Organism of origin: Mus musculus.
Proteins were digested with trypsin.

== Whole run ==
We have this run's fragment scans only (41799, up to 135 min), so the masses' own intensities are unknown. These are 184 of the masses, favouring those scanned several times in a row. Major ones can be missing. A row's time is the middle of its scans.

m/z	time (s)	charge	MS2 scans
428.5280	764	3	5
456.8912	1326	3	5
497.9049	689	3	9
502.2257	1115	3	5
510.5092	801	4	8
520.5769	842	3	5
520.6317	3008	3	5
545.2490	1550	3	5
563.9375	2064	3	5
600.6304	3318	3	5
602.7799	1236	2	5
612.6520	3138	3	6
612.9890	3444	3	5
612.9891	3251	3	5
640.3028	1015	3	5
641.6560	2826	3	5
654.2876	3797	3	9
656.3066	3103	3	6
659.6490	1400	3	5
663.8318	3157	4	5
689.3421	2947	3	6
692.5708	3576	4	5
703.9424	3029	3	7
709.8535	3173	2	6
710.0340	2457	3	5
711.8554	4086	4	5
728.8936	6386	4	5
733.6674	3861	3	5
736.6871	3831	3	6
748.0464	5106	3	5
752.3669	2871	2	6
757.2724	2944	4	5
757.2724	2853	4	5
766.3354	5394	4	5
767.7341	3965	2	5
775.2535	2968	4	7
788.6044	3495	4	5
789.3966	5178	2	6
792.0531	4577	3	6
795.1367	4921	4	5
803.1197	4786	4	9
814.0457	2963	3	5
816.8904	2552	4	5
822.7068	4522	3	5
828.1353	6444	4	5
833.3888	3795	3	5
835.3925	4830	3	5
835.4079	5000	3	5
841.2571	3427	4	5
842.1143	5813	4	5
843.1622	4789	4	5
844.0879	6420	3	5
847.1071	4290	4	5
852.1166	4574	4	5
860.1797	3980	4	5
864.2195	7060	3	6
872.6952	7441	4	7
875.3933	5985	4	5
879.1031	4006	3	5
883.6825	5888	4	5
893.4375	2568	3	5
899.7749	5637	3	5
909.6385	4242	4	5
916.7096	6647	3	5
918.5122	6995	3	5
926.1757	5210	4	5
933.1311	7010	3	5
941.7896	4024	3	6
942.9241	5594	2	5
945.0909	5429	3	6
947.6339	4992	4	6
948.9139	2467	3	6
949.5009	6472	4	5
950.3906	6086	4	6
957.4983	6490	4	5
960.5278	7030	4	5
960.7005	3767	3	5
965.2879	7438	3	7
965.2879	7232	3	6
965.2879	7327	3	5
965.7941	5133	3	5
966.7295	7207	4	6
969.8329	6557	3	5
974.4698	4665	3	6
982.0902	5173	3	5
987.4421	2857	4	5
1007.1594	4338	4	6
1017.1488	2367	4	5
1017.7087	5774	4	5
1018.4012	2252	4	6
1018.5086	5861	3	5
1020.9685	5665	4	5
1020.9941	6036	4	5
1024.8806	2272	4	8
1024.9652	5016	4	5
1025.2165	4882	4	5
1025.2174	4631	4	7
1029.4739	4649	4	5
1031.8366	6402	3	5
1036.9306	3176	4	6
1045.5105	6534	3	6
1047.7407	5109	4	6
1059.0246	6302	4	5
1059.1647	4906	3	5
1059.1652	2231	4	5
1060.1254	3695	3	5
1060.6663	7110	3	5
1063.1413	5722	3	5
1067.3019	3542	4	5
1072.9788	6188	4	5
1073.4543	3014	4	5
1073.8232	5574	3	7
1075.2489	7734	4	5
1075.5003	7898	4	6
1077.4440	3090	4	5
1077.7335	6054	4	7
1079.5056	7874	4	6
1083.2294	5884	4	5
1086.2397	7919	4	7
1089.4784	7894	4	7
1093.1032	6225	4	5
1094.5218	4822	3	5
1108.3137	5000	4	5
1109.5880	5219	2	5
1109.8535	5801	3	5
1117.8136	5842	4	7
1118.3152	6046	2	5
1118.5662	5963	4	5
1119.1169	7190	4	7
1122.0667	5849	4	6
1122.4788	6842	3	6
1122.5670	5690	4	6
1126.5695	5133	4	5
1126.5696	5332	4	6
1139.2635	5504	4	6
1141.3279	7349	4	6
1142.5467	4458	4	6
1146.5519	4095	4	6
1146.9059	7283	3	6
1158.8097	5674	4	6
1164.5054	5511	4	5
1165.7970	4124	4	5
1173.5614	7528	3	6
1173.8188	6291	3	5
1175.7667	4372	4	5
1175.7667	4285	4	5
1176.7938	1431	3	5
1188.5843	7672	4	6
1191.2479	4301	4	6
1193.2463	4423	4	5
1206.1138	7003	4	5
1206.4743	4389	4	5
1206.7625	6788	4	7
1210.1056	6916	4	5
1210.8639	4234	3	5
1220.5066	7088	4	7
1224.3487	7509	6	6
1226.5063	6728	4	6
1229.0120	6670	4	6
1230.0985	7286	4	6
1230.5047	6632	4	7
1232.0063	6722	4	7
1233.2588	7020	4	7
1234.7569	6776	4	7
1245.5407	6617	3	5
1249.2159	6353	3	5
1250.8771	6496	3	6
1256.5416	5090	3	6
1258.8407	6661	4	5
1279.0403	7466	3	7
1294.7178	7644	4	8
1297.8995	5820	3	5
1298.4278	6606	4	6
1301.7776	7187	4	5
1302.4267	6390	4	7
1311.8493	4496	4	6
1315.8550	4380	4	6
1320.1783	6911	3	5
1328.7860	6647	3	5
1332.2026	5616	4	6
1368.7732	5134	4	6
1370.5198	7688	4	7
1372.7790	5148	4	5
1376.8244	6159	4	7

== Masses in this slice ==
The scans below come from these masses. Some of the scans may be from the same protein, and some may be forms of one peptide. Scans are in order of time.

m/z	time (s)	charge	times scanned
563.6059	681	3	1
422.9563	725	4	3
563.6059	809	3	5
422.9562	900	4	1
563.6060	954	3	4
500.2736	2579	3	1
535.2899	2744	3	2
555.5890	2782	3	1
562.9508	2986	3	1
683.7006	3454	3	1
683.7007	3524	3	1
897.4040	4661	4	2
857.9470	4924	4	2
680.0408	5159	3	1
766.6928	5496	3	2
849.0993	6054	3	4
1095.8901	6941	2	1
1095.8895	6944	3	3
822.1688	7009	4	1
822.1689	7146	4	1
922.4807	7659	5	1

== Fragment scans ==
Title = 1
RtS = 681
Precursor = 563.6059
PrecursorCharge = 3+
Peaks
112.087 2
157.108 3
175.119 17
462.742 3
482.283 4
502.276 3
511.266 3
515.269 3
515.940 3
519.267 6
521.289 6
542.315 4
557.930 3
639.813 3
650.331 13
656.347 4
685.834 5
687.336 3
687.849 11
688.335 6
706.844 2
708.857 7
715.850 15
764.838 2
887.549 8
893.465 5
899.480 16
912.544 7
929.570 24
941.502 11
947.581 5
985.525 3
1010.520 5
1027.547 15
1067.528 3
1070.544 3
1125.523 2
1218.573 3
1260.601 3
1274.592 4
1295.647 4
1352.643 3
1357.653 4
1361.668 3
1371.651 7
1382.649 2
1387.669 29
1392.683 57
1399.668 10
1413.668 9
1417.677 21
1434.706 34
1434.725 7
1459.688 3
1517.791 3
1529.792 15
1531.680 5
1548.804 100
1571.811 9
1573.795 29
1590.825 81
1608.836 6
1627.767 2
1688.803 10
Likeliest peptide: [TMTpro]-SEESRSS[Phospho]PNRR [weak]; or [TMTpro]-SEESRS[Phospho]SPNRR [very weak]
Annotated peaks for the first candidate: {"175.119": "y1+", "542.315": "y4+", "521.289": "b2+", "650.331": "b3+", "893.465": "b5+", "157.108": "y1-H2O+", "941.502": "y8-H3PO4+", "1070.544": "y9-H3PO4+", "708.857": "b10-H3PO4++", "557.930": "parent-NH3+++", "1688.803": "parent+", "112.087": "immonium R-NH3"}

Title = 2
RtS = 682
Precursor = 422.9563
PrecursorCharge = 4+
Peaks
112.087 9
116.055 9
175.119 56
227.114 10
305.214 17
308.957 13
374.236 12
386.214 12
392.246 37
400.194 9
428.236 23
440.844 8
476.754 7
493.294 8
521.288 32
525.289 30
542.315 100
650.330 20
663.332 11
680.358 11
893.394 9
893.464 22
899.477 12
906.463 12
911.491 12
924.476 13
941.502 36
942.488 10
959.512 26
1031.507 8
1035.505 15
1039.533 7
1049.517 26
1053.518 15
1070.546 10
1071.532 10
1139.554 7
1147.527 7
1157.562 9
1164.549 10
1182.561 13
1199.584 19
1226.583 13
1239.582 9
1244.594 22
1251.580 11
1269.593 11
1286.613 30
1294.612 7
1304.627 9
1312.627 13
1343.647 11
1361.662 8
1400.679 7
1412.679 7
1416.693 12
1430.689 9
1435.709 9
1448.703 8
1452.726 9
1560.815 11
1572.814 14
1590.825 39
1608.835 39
Likeliest peptide: [TMTpro]-SEESRSS[Phospho]PNRR [strong]; or [TMTpro]-SEESRS[Phospho]SPNRR [very weak]
Annotated peaks for the first candidate: {"175.119": "y1+", "542.315": "y4+", "392.246": "b1+", "521.288": "b2+", "650.330": "b3+", "893.464": "b5+", "428.236": "y3-NH3+", "525.289": "y4-NH3+", "941.502": "y8-H3PO4+", "1070.546": "y9-H3PO4+", "1199.584": "y10-H3PO4+", "1049.517": "b7-H3PO4+", "493.294": "a2+", "112.087": "immonium R-NH3", "305.214": "intact tag"}

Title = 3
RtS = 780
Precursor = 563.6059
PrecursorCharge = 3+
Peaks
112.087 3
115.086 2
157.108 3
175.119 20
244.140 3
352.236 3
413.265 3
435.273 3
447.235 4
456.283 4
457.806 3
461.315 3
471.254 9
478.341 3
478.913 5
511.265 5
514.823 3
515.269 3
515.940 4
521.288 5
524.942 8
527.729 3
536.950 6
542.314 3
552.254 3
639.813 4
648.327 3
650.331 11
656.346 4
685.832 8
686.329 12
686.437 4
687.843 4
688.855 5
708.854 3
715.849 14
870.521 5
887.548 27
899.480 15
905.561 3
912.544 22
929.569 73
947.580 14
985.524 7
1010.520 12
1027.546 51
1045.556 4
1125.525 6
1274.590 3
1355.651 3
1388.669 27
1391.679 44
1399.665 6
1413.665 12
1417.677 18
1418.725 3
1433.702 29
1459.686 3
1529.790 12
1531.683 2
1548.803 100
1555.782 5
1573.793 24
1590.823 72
Likeliest peptide: [TMTpro]-SEESRSS[Phospho]PNRR [weak]; or [TMTpro]-SEESRS[Phospho]SPNRR [weak]
Annotated peaks for the first candidate: {"175.119": "y1+", "542.314": "y4+", "521.288": "b2+", "650.331": "b3+", "447.235": "b5++", "157.108": "y1-H2O+", "471.254": "y8-H3PO4++", "708.854": "b10-H3PO4++", "112.087": "immonium R-NH3"}

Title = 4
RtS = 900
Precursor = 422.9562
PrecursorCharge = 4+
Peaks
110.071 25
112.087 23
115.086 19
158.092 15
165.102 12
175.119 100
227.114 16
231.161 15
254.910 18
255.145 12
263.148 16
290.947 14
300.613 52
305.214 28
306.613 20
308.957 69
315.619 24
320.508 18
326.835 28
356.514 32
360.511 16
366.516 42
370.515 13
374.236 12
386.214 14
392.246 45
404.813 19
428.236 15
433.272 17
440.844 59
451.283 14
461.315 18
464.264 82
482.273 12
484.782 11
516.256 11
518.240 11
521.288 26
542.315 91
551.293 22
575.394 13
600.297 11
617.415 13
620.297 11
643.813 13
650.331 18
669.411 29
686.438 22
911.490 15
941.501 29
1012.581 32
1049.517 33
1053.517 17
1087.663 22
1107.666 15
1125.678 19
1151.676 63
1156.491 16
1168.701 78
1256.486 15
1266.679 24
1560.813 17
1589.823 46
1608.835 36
Same precursor as scan 2, but 4 min later. Recurring here: scan 2's b1+, b2+, b3+, y1+ and y4+.
Likeliest peptide: [TMTpro]-SEESRSS[Phospho]PNRR [weak]; or [TMTpro]-SEESRS[Phospho]SPNRR [very weak]; or [TMTpro]-SEES[Phospho]RSSPNRR [very weak]
Annotated peaks for the first candidate: {"175.119": "y1+", "542.315": "y4+", "392.246": "b1+", "521.288": "b2+", "650.331": "b3+", "158.092": "y1-NH3+", "428.236": "y3-NH3+", "263.148": "y4-NH3++", "941.501": "y8-H3PO4+", "600.297": "y10-H3PO4++", "1049.517": "b7-H3PO4+", "112.087": "immonium R-NH3", "305.214": "intact tag"}

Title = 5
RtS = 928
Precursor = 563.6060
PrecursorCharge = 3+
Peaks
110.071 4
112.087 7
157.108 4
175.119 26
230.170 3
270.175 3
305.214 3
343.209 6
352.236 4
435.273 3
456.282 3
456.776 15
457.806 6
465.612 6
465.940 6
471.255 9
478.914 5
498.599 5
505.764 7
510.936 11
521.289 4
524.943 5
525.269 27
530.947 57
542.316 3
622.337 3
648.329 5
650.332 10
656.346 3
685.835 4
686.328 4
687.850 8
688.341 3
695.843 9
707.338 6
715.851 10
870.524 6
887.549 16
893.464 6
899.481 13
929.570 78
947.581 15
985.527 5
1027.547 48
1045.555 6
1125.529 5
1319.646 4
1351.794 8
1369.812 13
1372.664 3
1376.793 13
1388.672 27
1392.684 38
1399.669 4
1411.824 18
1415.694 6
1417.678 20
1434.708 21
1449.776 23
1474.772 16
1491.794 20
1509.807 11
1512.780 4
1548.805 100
Same neutral mass as scan 2, at another charge, but 4 min later. Recurring here: scan 2's b2+, b3+, b5+, y1+ and y4+.
Likeliest peptide: [TMTpro]-SEESRSS[Phospho]PNRR [weak]; or [TMTpro]-SEESRS[Phospho]SPNRR [weak]
Annotated peaks for the first candidate: {"175.119": "y1+", "542.316": "y4+", "521.289": "b2+", "650.332": "b3+", "893.464": "b5+", "157.108": "y1-H2O+", "471.255": "y8-H3PO4++", "622.337": "a3+", "530.947": "parent-H3PO4+++", "112.087": "immonium R-NH3", "305.214": "intact tag"}

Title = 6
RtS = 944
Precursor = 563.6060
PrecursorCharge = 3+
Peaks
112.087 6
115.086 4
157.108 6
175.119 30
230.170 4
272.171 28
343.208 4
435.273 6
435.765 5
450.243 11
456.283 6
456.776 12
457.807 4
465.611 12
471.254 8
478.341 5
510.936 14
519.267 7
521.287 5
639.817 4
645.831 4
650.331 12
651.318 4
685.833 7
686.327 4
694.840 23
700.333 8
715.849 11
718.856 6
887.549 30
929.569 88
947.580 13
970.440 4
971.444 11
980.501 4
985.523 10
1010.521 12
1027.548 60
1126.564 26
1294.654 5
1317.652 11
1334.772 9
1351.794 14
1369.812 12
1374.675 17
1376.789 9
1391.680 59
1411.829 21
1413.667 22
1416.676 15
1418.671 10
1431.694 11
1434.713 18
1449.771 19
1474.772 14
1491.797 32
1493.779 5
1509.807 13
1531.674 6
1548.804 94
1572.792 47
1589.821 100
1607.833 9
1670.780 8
Same neutral mass as scan 2, in a different charge state, but 4 min later. Recurring here: that scan's b2+, b3+ and y1+.
Likeliest peptide: [TMTpro]-SEESRSS[Phospho]PNRR [moderate]; or [TMTpro]-SEESRS[Phospho]SPNRR [very weak]; or [TMTpro]-SEES[Phospho]RSSPNRR [very weak]
Annotated peaks for the first candidate: {"175.119": "y1+", "521.287": "b2+", "650.331": "b3+", "980.501": "b6+", "157.108": "y1-H2O+", "471.254": "y8-H3PO4++", "112.087": "immonium R-NH3"}

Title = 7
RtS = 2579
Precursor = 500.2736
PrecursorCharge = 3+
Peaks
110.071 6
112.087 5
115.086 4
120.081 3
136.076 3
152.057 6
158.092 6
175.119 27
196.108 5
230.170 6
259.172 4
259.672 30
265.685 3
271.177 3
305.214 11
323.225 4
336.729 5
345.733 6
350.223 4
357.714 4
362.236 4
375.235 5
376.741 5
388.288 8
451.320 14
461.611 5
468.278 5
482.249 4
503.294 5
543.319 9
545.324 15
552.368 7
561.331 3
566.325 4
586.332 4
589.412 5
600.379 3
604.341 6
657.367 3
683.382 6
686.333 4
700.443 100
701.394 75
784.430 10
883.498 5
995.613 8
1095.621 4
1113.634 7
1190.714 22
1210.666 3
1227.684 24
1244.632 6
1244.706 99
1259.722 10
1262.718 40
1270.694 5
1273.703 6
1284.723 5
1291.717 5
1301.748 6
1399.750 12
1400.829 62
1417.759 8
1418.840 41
Likeliest peptide: [TMTpro]-GRVT[Phospho]PTQSLR [very strong]
Annotated peaks: {"175.119": "y1+", "375.235": "y3+", "503.294": "y4+", "604.341": "y5+", "701.394": "y6+", "362.236": "b1+", "259.672": "b2++", "158.092": "y1-NH3+", "271.177": "y2-NH3+", "586.332": "y5-H2O+", "683.382": "y6-H2O+", "784.430": "y7-H3PO4+", "883.498": "y8-H3PO4+", "600.379": "b3-NH3+", "700.443": "b4-H3PO4+", "1113.634": "b8-H3PO4+", "589.412": "a3+", "112.087": "immonium R-NH3", "305.214": "intact tag"}

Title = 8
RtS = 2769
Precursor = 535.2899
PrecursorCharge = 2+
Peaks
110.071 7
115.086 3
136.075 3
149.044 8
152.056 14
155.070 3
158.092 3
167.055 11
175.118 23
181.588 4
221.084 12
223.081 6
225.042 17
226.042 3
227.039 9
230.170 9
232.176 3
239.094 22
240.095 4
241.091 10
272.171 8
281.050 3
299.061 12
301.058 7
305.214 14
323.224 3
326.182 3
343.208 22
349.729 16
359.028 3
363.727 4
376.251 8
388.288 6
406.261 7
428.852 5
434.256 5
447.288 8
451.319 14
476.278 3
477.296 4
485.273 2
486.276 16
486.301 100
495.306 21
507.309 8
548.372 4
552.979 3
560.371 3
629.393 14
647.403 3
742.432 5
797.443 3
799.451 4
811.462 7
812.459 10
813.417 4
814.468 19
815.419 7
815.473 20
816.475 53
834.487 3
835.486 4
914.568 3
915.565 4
Likeliest peptide: [TMTpro]-AALS[Phospho]PAR [weak]; or [TMTpro]-AAIS[Phospho]APR [very weak]
Annotated peaks for the first candidate: {"175.118": "y1+", "343.208": "y3+", "376.251": "b1+", "447.288": "b2+", "560.371": "b3+", "158.092": "y1-NH3+", "326.182": "y3-NH3+", "629.393": "b4-H3PO4+", "486.301": "parent-H3PO4++", "305.214": "intact tag"}

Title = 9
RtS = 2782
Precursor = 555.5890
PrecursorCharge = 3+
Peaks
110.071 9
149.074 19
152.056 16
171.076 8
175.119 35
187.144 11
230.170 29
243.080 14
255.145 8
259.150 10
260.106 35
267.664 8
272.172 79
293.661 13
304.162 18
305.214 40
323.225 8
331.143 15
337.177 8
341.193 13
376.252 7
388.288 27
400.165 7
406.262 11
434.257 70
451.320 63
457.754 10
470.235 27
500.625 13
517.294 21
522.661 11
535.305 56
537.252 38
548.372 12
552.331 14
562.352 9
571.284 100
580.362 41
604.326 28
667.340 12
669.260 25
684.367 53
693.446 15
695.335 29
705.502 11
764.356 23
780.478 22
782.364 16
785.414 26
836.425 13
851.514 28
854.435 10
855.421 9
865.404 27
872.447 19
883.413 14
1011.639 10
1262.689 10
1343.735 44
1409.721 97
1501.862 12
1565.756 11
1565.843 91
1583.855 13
Likeliest peptide: [TMTpro]-ETC[Carbamidomethyl]STLTES[Phospho]PR [very strong]
Annotated peaks: {"175.119": "y1+", "272.172": "y2+", "669.260": "y5+", "434.257": "b1+", "535.305": "b2+", "695.335": "b3+", "782.364": "b4+", "883.413": "b5+", "255.145": "y2-NH3+", "341.193": "y3-H3PO4+", "470.235": "y4-H3PO4+", "571.284": "y5-H3PO4+", "684.367": "y6-H3PO4+", "785.414": "y7-H3PO4+", "872.447": "y8-H3PO4+", "517.294": "b2-H2O+", "764.356": "b4-H2O+", "865.404": "b5-H2O+", "406.262": "a1+", "667.340": "a3+", "855.421": "a5+", "305.214": "intact tag"}

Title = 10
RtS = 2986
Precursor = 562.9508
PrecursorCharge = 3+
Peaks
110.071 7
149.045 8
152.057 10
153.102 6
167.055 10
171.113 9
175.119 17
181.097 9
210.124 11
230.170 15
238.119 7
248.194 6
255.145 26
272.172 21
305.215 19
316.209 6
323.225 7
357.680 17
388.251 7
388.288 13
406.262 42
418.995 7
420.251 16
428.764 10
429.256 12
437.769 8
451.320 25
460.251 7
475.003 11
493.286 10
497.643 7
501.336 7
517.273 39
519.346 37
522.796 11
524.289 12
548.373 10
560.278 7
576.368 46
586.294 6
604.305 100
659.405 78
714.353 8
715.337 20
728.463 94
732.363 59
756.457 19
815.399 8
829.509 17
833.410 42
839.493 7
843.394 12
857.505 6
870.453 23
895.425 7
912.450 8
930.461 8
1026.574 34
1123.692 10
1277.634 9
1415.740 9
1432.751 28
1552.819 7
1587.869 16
Likeliest peptide: [TMTpro]-TLGT[Phospho]PTQSGSTPR [very strong]
Annotated peaks: {"175.119": "y1+", "272.172": "y2+", "460.251": "y4+", "517.273": "y5+", "604.305": "y6+", "732.363": "y7+", "833.410": "y8+", "930.461": "y9+", "406.262": "b1+", "519.346": "b2+", "576.368": "b3+", "255.145": "y2-NH3+", "586.294": "y6-H2O+", "714.353": "y7-H2O+", "715.337": "y7-NH3+", "357.680": "y7-H2O++", "815.399": "y8-H2O+", "912.450": "y9-H2O+", "501.336": "b2-H2O+", "659.405": "b4-H3PO4+", "756.457": "b5-H3PO4+", "857.505": "b6-H3PO4+", "548.373": "a3+", "171.113": "internal-LG", "305.215": "intact tag"}

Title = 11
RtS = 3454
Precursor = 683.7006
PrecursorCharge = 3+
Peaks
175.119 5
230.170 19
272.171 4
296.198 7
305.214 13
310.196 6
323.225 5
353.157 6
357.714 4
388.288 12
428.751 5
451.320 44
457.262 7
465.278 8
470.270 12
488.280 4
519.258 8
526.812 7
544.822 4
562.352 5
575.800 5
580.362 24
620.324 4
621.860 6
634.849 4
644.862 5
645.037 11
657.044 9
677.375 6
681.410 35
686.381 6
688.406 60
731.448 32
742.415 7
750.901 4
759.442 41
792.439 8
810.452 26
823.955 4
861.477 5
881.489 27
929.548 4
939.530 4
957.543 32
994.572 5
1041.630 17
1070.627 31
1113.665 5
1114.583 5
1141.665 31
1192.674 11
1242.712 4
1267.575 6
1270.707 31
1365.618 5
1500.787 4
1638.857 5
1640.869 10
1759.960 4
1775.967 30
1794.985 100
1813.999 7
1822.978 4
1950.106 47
Likeliest peptide: [TMTpro]-RSAS[Phospho]APTLAETEK[TMTpro] [very strong]
Annotated peaks: {"451.320": "y1+", "580.362": "y2+", "681.410": "y3+", "810.452": "y4+", "881.489": "y5+", "994.572": "y6+", "1192.674": "y8+", "310.196": "b3++", "620.324": "b9++", "562.352": "y2-H2O+", "792.439": "y4-H2O+", "688.406": "b4-H3PO4+", "759.442": "b5-H3PO4+", "428.751": "b6-H3PO4++", "957.543": "b7-H3PO4+", "519.258": "b7-H2O++", "1070.627": "b8-H3PO4+", "575.800": "b8-H2O++", "1141.665": "b9-H3PO4+", "1270.707": "b10-H3PO4+", "686.381": "b11-H3PO4++", "1500.787": "b12-H3PO4+", "750.901": "b12-H3PO4++", "305.214": "intact tag"}

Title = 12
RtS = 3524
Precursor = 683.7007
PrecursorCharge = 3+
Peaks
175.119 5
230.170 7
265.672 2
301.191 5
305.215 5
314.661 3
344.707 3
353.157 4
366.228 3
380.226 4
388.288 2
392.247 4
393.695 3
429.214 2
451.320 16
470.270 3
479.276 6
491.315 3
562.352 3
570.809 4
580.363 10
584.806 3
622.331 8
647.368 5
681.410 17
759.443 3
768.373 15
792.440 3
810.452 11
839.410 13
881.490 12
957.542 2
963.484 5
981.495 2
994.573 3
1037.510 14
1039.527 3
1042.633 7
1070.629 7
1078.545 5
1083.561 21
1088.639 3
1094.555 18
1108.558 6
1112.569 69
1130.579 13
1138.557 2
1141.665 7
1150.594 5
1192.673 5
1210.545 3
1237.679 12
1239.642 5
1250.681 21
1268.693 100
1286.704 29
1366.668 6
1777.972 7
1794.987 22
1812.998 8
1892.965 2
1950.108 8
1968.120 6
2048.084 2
The same precursor as scan 11. A modification may sit on another residue here, which would move the fragments between the two sites. The peaks in common include that scan's y1+, y2+, y3+, y4+, y5+, y6+ and y8+.
Likeliest peptide: [TMTpro]-RS[Phospho]ASAPTLAETEK[TMTpro] [very strong]
Annotated peaks: {"451.320": "y1+", "580.363": "y2+", "681.410": "y3+", "810.452": "y4+", "881.490": "y5+", "994.573": "y6+", "1192.673": "y8+", "314.661": "b2++", "393.695": "b4++", "429.214": "b5++", "584.806": "b8++", "1239.642": "b9+", "562.352": "y2-H2O+", "792.440": "y4-H2O+", "265.672": "b2-H3PO4++", "301.191": "b3-H3PO4++", "768.373": "b4-H2O+", "344.707": "b4-H3PO4++", "759.443": "b5-H3PO4+", "839.410": "b5-H2O+", "380.226": "b5-H3PO4++", "957.542": "b7-H3PO4+", "1037.510": "b7-H2O+", "479.276": "b7-H3PO4++", "1070.629": "b8-H3PO4+", "1150.594": "b8-H2O+", "1141.665": "b9-H3PO4+", "305.215": "intact tag"}

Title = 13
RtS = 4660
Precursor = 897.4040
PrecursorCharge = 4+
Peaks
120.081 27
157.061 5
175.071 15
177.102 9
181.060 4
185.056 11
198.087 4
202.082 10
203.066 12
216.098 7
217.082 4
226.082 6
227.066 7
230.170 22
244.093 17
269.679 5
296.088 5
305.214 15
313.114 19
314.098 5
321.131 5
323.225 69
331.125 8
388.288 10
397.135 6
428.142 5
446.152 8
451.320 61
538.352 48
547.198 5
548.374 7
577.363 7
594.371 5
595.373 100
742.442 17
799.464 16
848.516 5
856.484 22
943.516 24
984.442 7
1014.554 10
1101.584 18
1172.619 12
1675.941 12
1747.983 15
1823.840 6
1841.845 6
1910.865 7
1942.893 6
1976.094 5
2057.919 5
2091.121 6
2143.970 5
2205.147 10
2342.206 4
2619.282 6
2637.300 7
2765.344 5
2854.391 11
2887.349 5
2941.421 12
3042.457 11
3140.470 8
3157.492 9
Likeliest peptide: [TMTpro]-DS[Phospho]QDTSAEQSDHDDEVASLASASGGFGSK[TMTpro] [very weak]; or [TMTpro]-DSQDT[Phospho]SAEQSDHDDEVASLASASGGFGSK[TMTpro] [very weak]; or [TMTpro]-DSQDTS[Phospho]AEQSDHDDEVASLASASGGFGSK[TMTpro] [very weak]
Annotated peaks for the first candidate: {"451.320": "y1+", "538.352": "y2+", "269.679": "y2++", "595.373": "y3+", "742.442": "y4+", "799.464": "y5+", "856.484": "y6+", "943.516": "y7+", "1014.554": "y8+", "1101.584": "y9+", "1172.619": "y10+", "577.363": "y3-H2O+", "175.071": "internal-SD-CO", "185.056": "internal-SD-H2O", "198.087": "internal-QS-H2O", "202.082": "internal-SGG", "203.066": "internal-SD", "216.098": "internal-QS", "217.082": "internal-DT", "244.093": "internal-QD", "313.114": "internal-QSD-H2O", "331.125": "internal-QSD", "120.081": "immonium F", "305.214": "intact tag"}

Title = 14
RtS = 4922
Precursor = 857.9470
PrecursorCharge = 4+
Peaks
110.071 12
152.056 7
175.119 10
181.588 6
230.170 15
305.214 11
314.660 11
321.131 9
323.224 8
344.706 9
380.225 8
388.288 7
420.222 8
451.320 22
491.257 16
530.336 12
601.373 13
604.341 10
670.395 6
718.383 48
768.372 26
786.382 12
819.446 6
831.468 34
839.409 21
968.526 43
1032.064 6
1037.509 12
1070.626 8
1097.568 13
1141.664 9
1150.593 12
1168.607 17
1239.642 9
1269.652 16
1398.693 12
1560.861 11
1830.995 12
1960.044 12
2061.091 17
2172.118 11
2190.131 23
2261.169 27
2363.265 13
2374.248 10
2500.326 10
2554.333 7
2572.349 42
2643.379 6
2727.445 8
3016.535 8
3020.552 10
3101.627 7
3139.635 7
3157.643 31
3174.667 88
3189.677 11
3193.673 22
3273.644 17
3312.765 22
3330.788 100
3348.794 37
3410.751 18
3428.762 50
Compared with scan 12, the neutral mass is about 1379.68 Da heavier. The peaks in common include that scan's b2++ and b9+. Shifted by that mass: scan 12's y1+ to 1830.995 (y14+ here), y2+ to 1960.044 (y15+ here), y3+ to 2061.091 (y16+ here), y4+ to 2190.131 (y17+ here), y6+ to 2374.248 (y19+ here).
Likeliest peptide: [TMTpro]-RS[Phospho]ASAPTLAETEK[TMTpro]ETAEHLNLAGTSR [very strong]
Annotated peaks: {"175.119": "y1+", "420.222": "y4+", "491.257": "y5+", "604.341": "y6+", "718.383": "y7+", "831.468": "y8+", "968.526": "y9+", "1097.568": "y10+", "1269.652": "y12+", "1398.693": "y13+", "1830.995": "y14+", "1960.044": "y15+", "2061.091": "y16+", "2190.131": "y17+", "2374.248": "y19+", "2572.349": "y21+", "2643.379": "y22+", "314.660": "b2++", "786.382": "b4+", "1168.607": "b8+", "1239.642": "b9+", "2261.169": "b15+", "2172.118": "y17-H2O+", "2554.333": "y21-H2O+", "530.336": "b2-H3PO4+", "601.373": "b3-H3PO4+", "768.372": "b4-H2O+", "344.706": "b4-H3PO4++", "839.409": "b5-H2O+", "380.225": "b5-H3PO4++", "1037.509": "b7-H2O+", "1070.626": "b8-H3PO4+", "1150.593": "b8-H2O+", "1141.664": "b9-H3PO4+", "2363.265": "b17-H3PO4+", "2500.326": "b18-H3PO4+", "2727.445": "b20-H3PO4+", "3428.762": "parent+", "110.071": "immonium H", "305.214": "intact tag"}

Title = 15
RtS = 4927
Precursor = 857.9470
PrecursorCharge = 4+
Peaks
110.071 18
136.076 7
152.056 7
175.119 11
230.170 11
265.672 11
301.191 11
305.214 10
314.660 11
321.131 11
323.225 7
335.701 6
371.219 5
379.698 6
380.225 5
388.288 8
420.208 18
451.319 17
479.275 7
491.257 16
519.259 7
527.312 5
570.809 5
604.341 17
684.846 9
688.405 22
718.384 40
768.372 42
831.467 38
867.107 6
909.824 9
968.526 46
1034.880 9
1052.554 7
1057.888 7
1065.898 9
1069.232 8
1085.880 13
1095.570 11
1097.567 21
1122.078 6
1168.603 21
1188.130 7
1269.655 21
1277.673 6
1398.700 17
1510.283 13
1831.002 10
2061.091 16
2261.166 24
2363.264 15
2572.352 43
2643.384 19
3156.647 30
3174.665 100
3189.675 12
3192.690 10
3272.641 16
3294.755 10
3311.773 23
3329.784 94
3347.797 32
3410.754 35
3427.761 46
The same precursor as scan 14 and at about the same time. The peaks in common include that scan's y9+, y10+, y12+, y13+, y14+, y16+, y21+ and y22+.
Likeliest peptide: [TMTpro]-RS[Phospho]ASAPTLAETEK[TMTpro]ETAEHLNLAGTSR [very strong]
Annotated peaks: {"175.119": "y1+", "491.257": "y5+", "604.341": "y6+", "718.384": "y7+", "831.467": "y8+", "968.526": "y9+", "1097.567": "y10+", "1269.655": "y12+", "1398.700": "y13+", "1831.002": "y14+", "2061.091": "y16+", "1095.570": "y17++", "2572.352": "y21+", "2643.384": "y22+", "314.660": "b2++", "1168.603": "b8+", "684.846": "b10++", "2261.166": "b15+", "1277.673": "y21-H2O++", "265.672": "b2-H3PO4++", "301.191": "b3-H3PO4++", "688.405": "b4-H3PO4+", "768.372": "b4-H2O+", "380.225": "b5-H3PO4++", "420.208": "b5-H2O++", "479.275": "b7-H3PO4++", "519.259": "b7-H2O++", "1122.078": "b15-H2O++", "2363.264": "b17-H3PO4+", "110.071": "immonium H", "305.214": "intact tag"}

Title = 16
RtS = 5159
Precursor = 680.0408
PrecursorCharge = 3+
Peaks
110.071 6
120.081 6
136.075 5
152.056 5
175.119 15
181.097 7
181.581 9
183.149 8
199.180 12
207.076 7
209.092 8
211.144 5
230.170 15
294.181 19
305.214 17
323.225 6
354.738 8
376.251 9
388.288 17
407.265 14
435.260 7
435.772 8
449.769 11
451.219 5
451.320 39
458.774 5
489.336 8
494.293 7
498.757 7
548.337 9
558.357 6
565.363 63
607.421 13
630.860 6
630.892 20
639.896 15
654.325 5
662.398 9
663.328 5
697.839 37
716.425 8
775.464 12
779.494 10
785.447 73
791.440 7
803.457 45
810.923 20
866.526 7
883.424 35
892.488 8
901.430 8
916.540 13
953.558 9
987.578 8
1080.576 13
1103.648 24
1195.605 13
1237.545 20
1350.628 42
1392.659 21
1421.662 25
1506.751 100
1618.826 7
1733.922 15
Likeliest peptide: [TMTpro]-AIS[Phospho]TGSLASSTINK[TMTpro] [moderate]; or [TMTpro]-AIST[Phospho]GSLASSTINK[TMTpro] [very weak]
Annotated peaks for the first candidate: {"451.320": "y1+", "565.363": "y2+", "779.494": "y4+", "866.526": "y5+", "953.558": "y6+", "376.251": "b1+", "489.336": "b2+", "901.430": "b6+", "548.337": "y2-NH3+", "558.357": "b3-H3PO4+", "716.425": "b5-H3PO4+", "803.457": "b6-H3PO4+", "883.424": "b6-H2O+", "916.540": "b7-H3PO4+", "987.578": "b8-H3PO4+", "305.214": "intact tag"}

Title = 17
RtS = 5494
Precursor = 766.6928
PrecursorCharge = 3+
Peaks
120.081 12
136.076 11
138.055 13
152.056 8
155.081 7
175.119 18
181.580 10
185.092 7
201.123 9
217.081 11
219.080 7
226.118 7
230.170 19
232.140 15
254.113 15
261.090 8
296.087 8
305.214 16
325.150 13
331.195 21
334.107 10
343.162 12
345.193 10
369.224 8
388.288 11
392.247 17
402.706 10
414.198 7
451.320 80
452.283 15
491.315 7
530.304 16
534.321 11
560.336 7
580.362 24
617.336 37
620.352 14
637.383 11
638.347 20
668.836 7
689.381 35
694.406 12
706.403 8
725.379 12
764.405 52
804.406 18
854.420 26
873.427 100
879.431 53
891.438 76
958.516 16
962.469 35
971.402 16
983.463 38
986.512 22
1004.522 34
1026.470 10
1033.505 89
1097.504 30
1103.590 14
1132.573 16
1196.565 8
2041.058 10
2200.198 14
Likeliest peptide: [TMTpro]-SVSEN[Deamidated]S[Phospho]LVAM[Oxidation]DFSGQIGR [strong]
Annotated peaks: {"175.119": "y1+", "232.140": "y2+", "530.304": "y5+", "617.336": "y6+", "764.405": "y7+", "879.431": "y8+", "1026.470": "y9+", "1097.504": "y10+", "1196.565": "y11+", "392.247": "b1+", "491.315": "b2+", "962.469": "y9-CH4SO+", "1033.505": "y10-CH4SO+", "1132.573": "y11-CH4SO+", "560.336": "b3-H2O+", "689.381": "b4-H2O+", "804.406": "b5-H2O+", "891.438": "b6-H3PO4+", "971.402": "b6-H2O+", "1004.522": "b7-H3PO4+", "1103.590": "b8-H3PO4+", "334.107": "internal-AM[Oxidation]D", "120.081": "immonium F", "305.214": "intact tag"}

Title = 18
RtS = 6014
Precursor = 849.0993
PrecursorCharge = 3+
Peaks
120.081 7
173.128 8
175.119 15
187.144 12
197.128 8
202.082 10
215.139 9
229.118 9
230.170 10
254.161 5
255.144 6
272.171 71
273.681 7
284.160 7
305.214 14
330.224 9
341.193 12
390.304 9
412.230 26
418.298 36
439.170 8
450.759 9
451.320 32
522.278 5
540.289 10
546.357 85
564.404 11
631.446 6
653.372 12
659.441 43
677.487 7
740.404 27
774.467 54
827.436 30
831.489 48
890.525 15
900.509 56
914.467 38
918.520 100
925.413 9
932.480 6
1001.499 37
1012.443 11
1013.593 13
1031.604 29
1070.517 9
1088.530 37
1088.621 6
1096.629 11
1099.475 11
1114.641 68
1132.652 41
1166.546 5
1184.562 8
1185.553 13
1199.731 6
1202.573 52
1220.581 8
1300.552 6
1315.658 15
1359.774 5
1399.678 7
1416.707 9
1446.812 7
Likeliest peptide: [TMTpro]-LQLDGSLTLNSSSSSLQAS[Phospho]PR [very strong]
Annotated peaks: {"175.119": "y1+", "272.171": "y2+", "439.170": "y3+", "925.413": "y8+", "1012.443": "y9+", "1099.475": "y10+", "1300.552": "y12+", "418.298": "b1+", "546.357": "b2+", "659.441": "b3+", "774.467": "b4+", "831.489": "b5+", "918.520": "b6+", "1031.604": "b7+", "1132.652": "b8+", "1359.774": "b10+", "1446.812": "b11+", "254.161": "y2-H2O+", "255.144": "y2-NH3+", "341.193": "y3-H3PO4+", "412.230": "y4-H3PO4+", "540.289": "y5-H3PO4+", "653.372": "y6-H3PO4+", "740.404": "y7-H3PO4+", "827.436": "y8-H3PO4+", "914.467": "y9-H3PO4+", "1001.499": "y10-H3PO4+", "1088.530": "y11-H3PO4+", "1202.573": "y12-H3PO4+", "1315.658": "y13-H3PO4+", "1416.707": "y14-H3PO4+", "900.509": "b6-H2O+", "1013.593": "b7-H2O+", "1114.641": "b8-H2O+", "390.304": "a1+", "631.446": "a3+", "890.525": "a6+", "187.144": "internal-LT-CO", "197.128": "internal-LT-H2O", "202.082": "internal-NS", "215.139": "internal-LT", "229.118": "internal-LD", "305.214": "intact tag"}

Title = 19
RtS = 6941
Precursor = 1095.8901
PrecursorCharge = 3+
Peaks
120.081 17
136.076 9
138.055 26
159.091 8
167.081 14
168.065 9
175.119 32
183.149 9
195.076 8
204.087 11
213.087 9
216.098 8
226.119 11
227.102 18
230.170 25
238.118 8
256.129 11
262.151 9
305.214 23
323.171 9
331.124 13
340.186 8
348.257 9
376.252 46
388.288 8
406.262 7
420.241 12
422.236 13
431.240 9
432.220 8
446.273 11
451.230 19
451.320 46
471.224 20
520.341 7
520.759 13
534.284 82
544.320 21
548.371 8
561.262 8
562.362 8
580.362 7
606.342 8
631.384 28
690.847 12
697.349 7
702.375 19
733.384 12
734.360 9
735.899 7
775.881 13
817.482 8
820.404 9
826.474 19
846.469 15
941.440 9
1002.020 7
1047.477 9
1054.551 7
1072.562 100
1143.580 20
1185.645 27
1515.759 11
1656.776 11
Likeliest peptide: [TMTpro]-TRS[Phospho]PDVISSASTALSQDIPEIASEALSR [strong]
Annotated peaks: {"175.119": "y1+", "262.151": "y2+", "446.273": "y4+", "733.384": "y7+", "846.469": "y8+", "1072.562": "y10+", "1185.645": "y11+", "1515.759": "y14+", "406.262": "b1+", "562.362": "b2+", "941.440": "b5+", "471.224": "b5++", "520.759": "b6++", "1054.551": "y10-H2O+", "631.384": "b3-H3PO4+", "422.236": "b5-H3PO4++", "690.847": "b10-H2O++", "734.360": "b11-H2O++", "820.404": "b13-H2O++", "1002.020": "b17-H3PO4++", "331.124": "internal-SQD", "340.186": "internal-IPE", "305.214": "intact tag"}

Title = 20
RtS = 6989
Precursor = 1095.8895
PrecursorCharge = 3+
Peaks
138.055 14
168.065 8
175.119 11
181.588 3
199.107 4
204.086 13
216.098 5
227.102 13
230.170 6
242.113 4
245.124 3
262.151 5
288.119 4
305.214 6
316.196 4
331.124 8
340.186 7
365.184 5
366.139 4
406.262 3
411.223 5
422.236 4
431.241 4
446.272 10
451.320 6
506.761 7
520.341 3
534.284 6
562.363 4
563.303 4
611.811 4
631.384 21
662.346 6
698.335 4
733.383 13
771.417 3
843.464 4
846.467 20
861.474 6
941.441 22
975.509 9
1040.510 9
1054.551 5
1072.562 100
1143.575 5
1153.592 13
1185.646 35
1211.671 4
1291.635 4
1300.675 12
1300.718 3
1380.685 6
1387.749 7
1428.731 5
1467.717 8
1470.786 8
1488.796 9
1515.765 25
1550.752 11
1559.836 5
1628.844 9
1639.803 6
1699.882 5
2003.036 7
Same precursor as scan 19. The peaks in common include that scan's y1+, y2+, y4+, y7+, y8+, y10+, y11+ and y14+.
Likeliest peptide: [TMTpro]-TRS[Phospho]PDVISSASTALSQDIPEIASEALSR [very strong]
Annotated peaks: {"175.119": "y1+", "262.151": "y2+", "446.272": "y4+", "662.346": "y6+", "733.383": "y7+", "846.467": "y8+", "975.509": "y9+", "1072.562": "y10+", "1185.646": "y11+", "1300.675": "y12+", "1428.731": "y13+", "1515.765": "y14+", "1628.844": "y15+", "1699.882": "y16+", "406.262": "b1+", "562.363": "b2+", "365.184": "b3++", "941.441": "b5+", "1040.510": "b6+", "1153.592": "b7+", "245.124": "y2-NH3+", "1054.551": "y10-H2O+", "631.384": "b3-H3PO4+", "316.196": "b3-H3PO4++", "843.464": "b5-H3PO4+", "422.236": "b5-H3PO4++", "611.811": "b8-H2O++", "1300.718": "b10-H3PO4+", "1380.685": "b10-H2O+", "1387.749": "b11-H3PO4+", "1467.717": "b11-H2O+", "1488.796": "b12-H3PO4+", "1559.836": "b13-H3PO4+", "1639.803": "b13-H2O+", "2003.036": "b17-H3PO4+", "199.107": "internal-PE-CO", "216.098": "internal-SQ", "227.102": "internal-PE", "288.119": "internal-ASE", "331.124": "internal-SQD", "340.186": "internal-IPE", "411.223": "internal-PEIA", "305.214": "intact tag"}

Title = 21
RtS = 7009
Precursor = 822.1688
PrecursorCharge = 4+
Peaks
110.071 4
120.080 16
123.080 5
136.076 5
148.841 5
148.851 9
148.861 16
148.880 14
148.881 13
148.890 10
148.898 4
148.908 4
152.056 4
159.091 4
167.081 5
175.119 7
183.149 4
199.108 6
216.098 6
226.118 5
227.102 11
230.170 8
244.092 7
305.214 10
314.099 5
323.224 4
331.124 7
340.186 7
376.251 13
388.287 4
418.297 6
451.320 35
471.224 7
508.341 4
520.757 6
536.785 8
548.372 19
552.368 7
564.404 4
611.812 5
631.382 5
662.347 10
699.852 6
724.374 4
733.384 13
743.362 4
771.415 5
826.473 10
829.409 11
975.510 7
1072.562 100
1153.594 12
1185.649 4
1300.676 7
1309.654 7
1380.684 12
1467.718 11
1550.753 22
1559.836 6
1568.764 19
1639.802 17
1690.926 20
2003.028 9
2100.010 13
Same neutral mass as scan 20, at another charge and at about the same time. The peaks in common include scan 20's b7+, y1+, y6+, y7+, y9+, y10+, y11+ and y12+.
Likeliest peptide: [TMTpro]-TRS[Phospho]PDVISSASTALSQDIPEIASEALSR [strong]; or [TMTpro]-T[Phospho]RSPDVISSASTALSQDIPEIASEALSR [very weak]
Annotated peaks for the first candidate: {"175.119": "y1+", "662.347": "y6+", "733.384": "y7+", "975.510": "y9+", "1072.562": "y10+", "536.785": "y10++", "1185.649": "y11+", "1300.676": "y12+", "471.224": "b5++", "520.757": "b6++", "1153.594": "b7+", "699.852": "b10++", "743.362": "b11++", "829.409": "b13++", "631.382": "b3-H3PO4+", "611.812": "b8-H2O++", "1309.654": "b9-H2O+", "1380.684": "b10-H2O+", "1467.718": "b11-H2O+", "1568.764": "b12-H2O+", "1559.836": "b13-H3PO4+", "1639.802": "b13-H2O+", "2003.028": "b17-H3PO4+", "199.108": "internal-PE-CO", "216.098": "internal-SQ", "227.102": "internal-PE", "244.092": "internal-QD", "331.124": "internal-SQD", "340.186": "internal-IPE", "305.214": "intact tag"}

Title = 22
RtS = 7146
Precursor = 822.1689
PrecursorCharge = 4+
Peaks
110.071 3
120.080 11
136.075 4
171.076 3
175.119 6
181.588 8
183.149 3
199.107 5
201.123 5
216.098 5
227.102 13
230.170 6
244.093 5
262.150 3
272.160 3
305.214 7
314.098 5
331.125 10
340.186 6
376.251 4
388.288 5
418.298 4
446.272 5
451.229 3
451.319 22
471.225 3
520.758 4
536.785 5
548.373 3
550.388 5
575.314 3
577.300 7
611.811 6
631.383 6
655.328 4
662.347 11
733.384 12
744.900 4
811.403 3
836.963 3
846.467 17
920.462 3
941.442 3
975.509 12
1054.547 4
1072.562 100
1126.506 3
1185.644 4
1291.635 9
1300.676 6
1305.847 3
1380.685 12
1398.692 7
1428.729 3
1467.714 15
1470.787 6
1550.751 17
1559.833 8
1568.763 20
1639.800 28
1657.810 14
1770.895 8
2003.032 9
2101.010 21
Same neutral mass as scan 20, in a different charge state, but 3 min later. Shared peaks include that scan's y6+, y7+, y8+, y9+, y10+, y11+, y12+ and y13+.
Likeliest peptide: [TMTpro]-TRS[Phospho]PDVISSASTALSQDIPEIASEALSR [strong]; or [TMTpro]-T[Phospho]RSPDVISSASTALSQDIPEIASEALSR [very weak]
Annotated peaks for the first candidate: {"175.119": "y1+", "262.150": "y2+", "446.272": "y4+", "575.314": "y5+", "662.347": "y6+", "733.384": "y7+", "846.467": "y8+", "975.509": "y9+", "1072.562": "y10+", "536.785": "y10++", "1185.644": "y11+", "1300.676": "y12+", "1428.729": "y13+", "941.442": "b5+", "471.225": "b5++", "520.758": "b6++", "577.300": "b7++", "1398.692": "b10+", "1657.810": "b13+", "1770.895": "b14+", "2101.010": "b17+", "1054.547": "y10-H2O+", "631.383": "b3-H3PO4+", "611.811": "b8-H2O++", "655.328": "b9-H2O++", "1380.685": "b10-H2O+", "1467.714": "b11-H2O+", "1568.763": "b12-H2O+", "744.900": "b12-H3PO4++", "1559.833": "b13-H3PO4+", "1639.800": "b13-H2O+", "836.963": "b14-H3PO4++", "920.462": "b15-H2O++", "2003.032": "b17-H3PO4+", "199.107": "internal-PE-CO", "201.123": "internal-IS", "216.098": "internal-SQ", "227.102": "internal-PE", "244.093": "internal-QD", "272.160": "internal-ALS", "331.125": "internal-SQD", "340.186": "internal-IPE", "305.214": "intact tag"}

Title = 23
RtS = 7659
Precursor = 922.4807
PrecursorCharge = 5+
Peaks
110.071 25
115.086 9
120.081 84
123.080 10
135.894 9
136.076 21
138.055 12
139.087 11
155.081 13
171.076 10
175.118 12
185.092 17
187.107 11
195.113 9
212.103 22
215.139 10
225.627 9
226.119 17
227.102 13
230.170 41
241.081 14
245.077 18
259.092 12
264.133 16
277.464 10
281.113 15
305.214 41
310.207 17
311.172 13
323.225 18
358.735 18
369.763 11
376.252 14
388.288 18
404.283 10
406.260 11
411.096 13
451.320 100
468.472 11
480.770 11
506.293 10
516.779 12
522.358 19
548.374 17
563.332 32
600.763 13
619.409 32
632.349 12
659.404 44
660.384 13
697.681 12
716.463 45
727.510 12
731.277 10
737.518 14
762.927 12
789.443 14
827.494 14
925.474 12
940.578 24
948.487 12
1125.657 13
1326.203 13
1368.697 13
Likeliest peptide: [TMTpro]-TAS[Phospho]LPAIPNPFPELTGAAPGS[Phospho]PPSVAPSSLPPPPSQPPAK[TMTpro] [weak]; or [TMTpro]-TAS[Phospho]LPAIPNPFPELTGAAPGSPPS[Phospho]VAPSSLPPPPSQPPAK[TMTpro] [very weak]; or [TMTpro]-TAS[Phospho]LPAIPNPFPELTGAAPGSPPSVAPSS[Phospho]LPPPPSQPPAK[TMTpro] [very weak]; or [TMTpro]-TAS[Phospho]LPAIPNPFPELTGAAPGSPPSVAPS[Phospho]SLPPPPSQPPAK[TMTpro] [very weak]
Annotated peaks for the first candidate: {"451.320": "y1+", "522.358": "y2+", "619.409": "y3+", "310.207": "y3++", "716.463": "y4+", "358.735": "y4++", "1125.657": "y8+", "563.332": "y8++", "660.384": "y10++", "406.260": "b1+", "925.474": "b6+", "506.293": "y7-NH3++", "659.404": "b4-H3PO4+", "827.494": "b6-H3PO4+", "940.578": "b7-H3PO4+", "155.081": "internal-PG", "185.092": "internal-PS", "187.107": "internal-SV", "195.113": "internal-PP", "212.103": "internal-PN", "215.139": "internal-LT", "226.119": "internal-QP", "227.102": "internal-PE", "120.081": "immonium F", "305.214": "intact tag"}

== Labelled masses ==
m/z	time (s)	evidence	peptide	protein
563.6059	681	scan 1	[TMTpro]-SEESRSS[Phospho]PNRR (site uncertain)	Mcm4
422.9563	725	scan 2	[TMTpro]-SEESRSS[Phospho]PNRR (site uncertain)	Mcm4
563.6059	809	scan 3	[TMTpro]-SEESRSS[Phospho]PNRR (site uncertain)	Mcm4
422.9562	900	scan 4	[TMTpro]-SEESRSS[Phospho]PNRR (site uncertain)	Mcm4
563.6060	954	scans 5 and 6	[TMTpro]-SEESRSS[Phospho]PNRR (site uncertain)	Mcm4
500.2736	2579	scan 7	[TMTpro]-GRVT[Phospho]PTQSLR	Mcm4
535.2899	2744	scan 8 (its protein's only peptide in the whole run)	[TMTpro]-AALS[Phospho]PAR (only a guess)	Taf3, if the peptide is right (rests on one peptide)
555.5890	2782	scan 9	[TMTpro]-ETC[Carbamidomethyl]STLTES[Phospho]PR	Edc4
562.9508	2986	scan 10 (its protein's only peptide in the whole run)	[TMTpro]-TLGT[Phospho]PTQSGSTPR	Nup35 (rests on one peptide)
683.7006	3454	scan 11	[TMTpro]-RSAS[Phospho]APTLAETEK[TMTpro]	Ppfibp1
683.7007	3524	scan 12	[TMTpro]-RS[Phospho]ASAPTLAETEK[TMTpro]	Ppfibp1
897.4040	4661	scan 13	[TMTpro]-DS[Phospho]QDTSAEQSDHDDEVASLASASGGFGSK[TMTpro] (only a guess)	Edc4, if the peptide is right
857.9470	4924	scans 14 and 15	[TMTpro]-RS[Phospho]ASAPTLAETEK[TMTpro]ETAEHLNLAGTSR	Ppfibp1
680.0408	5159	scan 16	[TMTpro]-AIS[Phospho]TGSLASSTINK[TMTpro] (site uncertain)	Ptpn13
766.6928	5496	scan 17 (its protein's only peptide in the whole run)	[TMTpro]-SVSEN[Deamidated]S[Phospho]LVAM[Oxidation]DFSGQIGR	Grb10 (rests on one peptide)
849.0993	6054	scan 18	[TMTpro]-LQLDGSLTLNSSSSSLQAS[Phospho]PR	Edc4
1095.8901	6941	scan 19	[TMTpro]-TRS[Phospho]PDVISSASTALSQDIPEIASEALSR	Edc4
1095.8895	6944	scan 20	[TMTpro]-TRS[Phospho]PDVISSASTALSQDIPEIASEALSR	Edc4
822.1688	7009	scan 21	[TMTpro]-TRS[Phospho]PDVISSASTALSQDIPEIASEALSR (site uncertain)	Edc4
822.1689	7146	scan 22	[TMTpro]-TRS[Phospho]PDVISSASTALSQDIPEIASEALSR (site uncertain)	Edc4
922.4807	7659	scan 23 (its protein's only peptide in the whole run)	[TMTpro]-TAS[Phospho]LPAIPNPFPELTGAAPGS[Phospho]PPSVAPSSLPPPPSQPPAK[TMTpro] (uncertain)	Grb10, if the peptide is right (rests on one peptide)

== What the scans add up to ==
- Scans 1, 2, 3, 4, 5, 6 and 7: 2 peptides of DNA replication licensing factor MCM4 (Mcm4, P49717). These scans cover residues 16-36 of its 862 residues.
- Scans 9, 18, 19, 20, 21 and 22: 3 peptides of Enhancer of mRNA-decapping protein 4 (Edc4, Q3UJB9). These scans cover residues 662-682, 731-758 and 841-851 of its 1406 residues. Scan 13 may belong here too.
- Scans 11, 12, 14 and 15: 2 peptides of PTPRF interacting protein, binding protein 1 (liprin beta 1) (Ppfibp1, F6YZ95). These scans cover residues 96-121 of its 193 residues.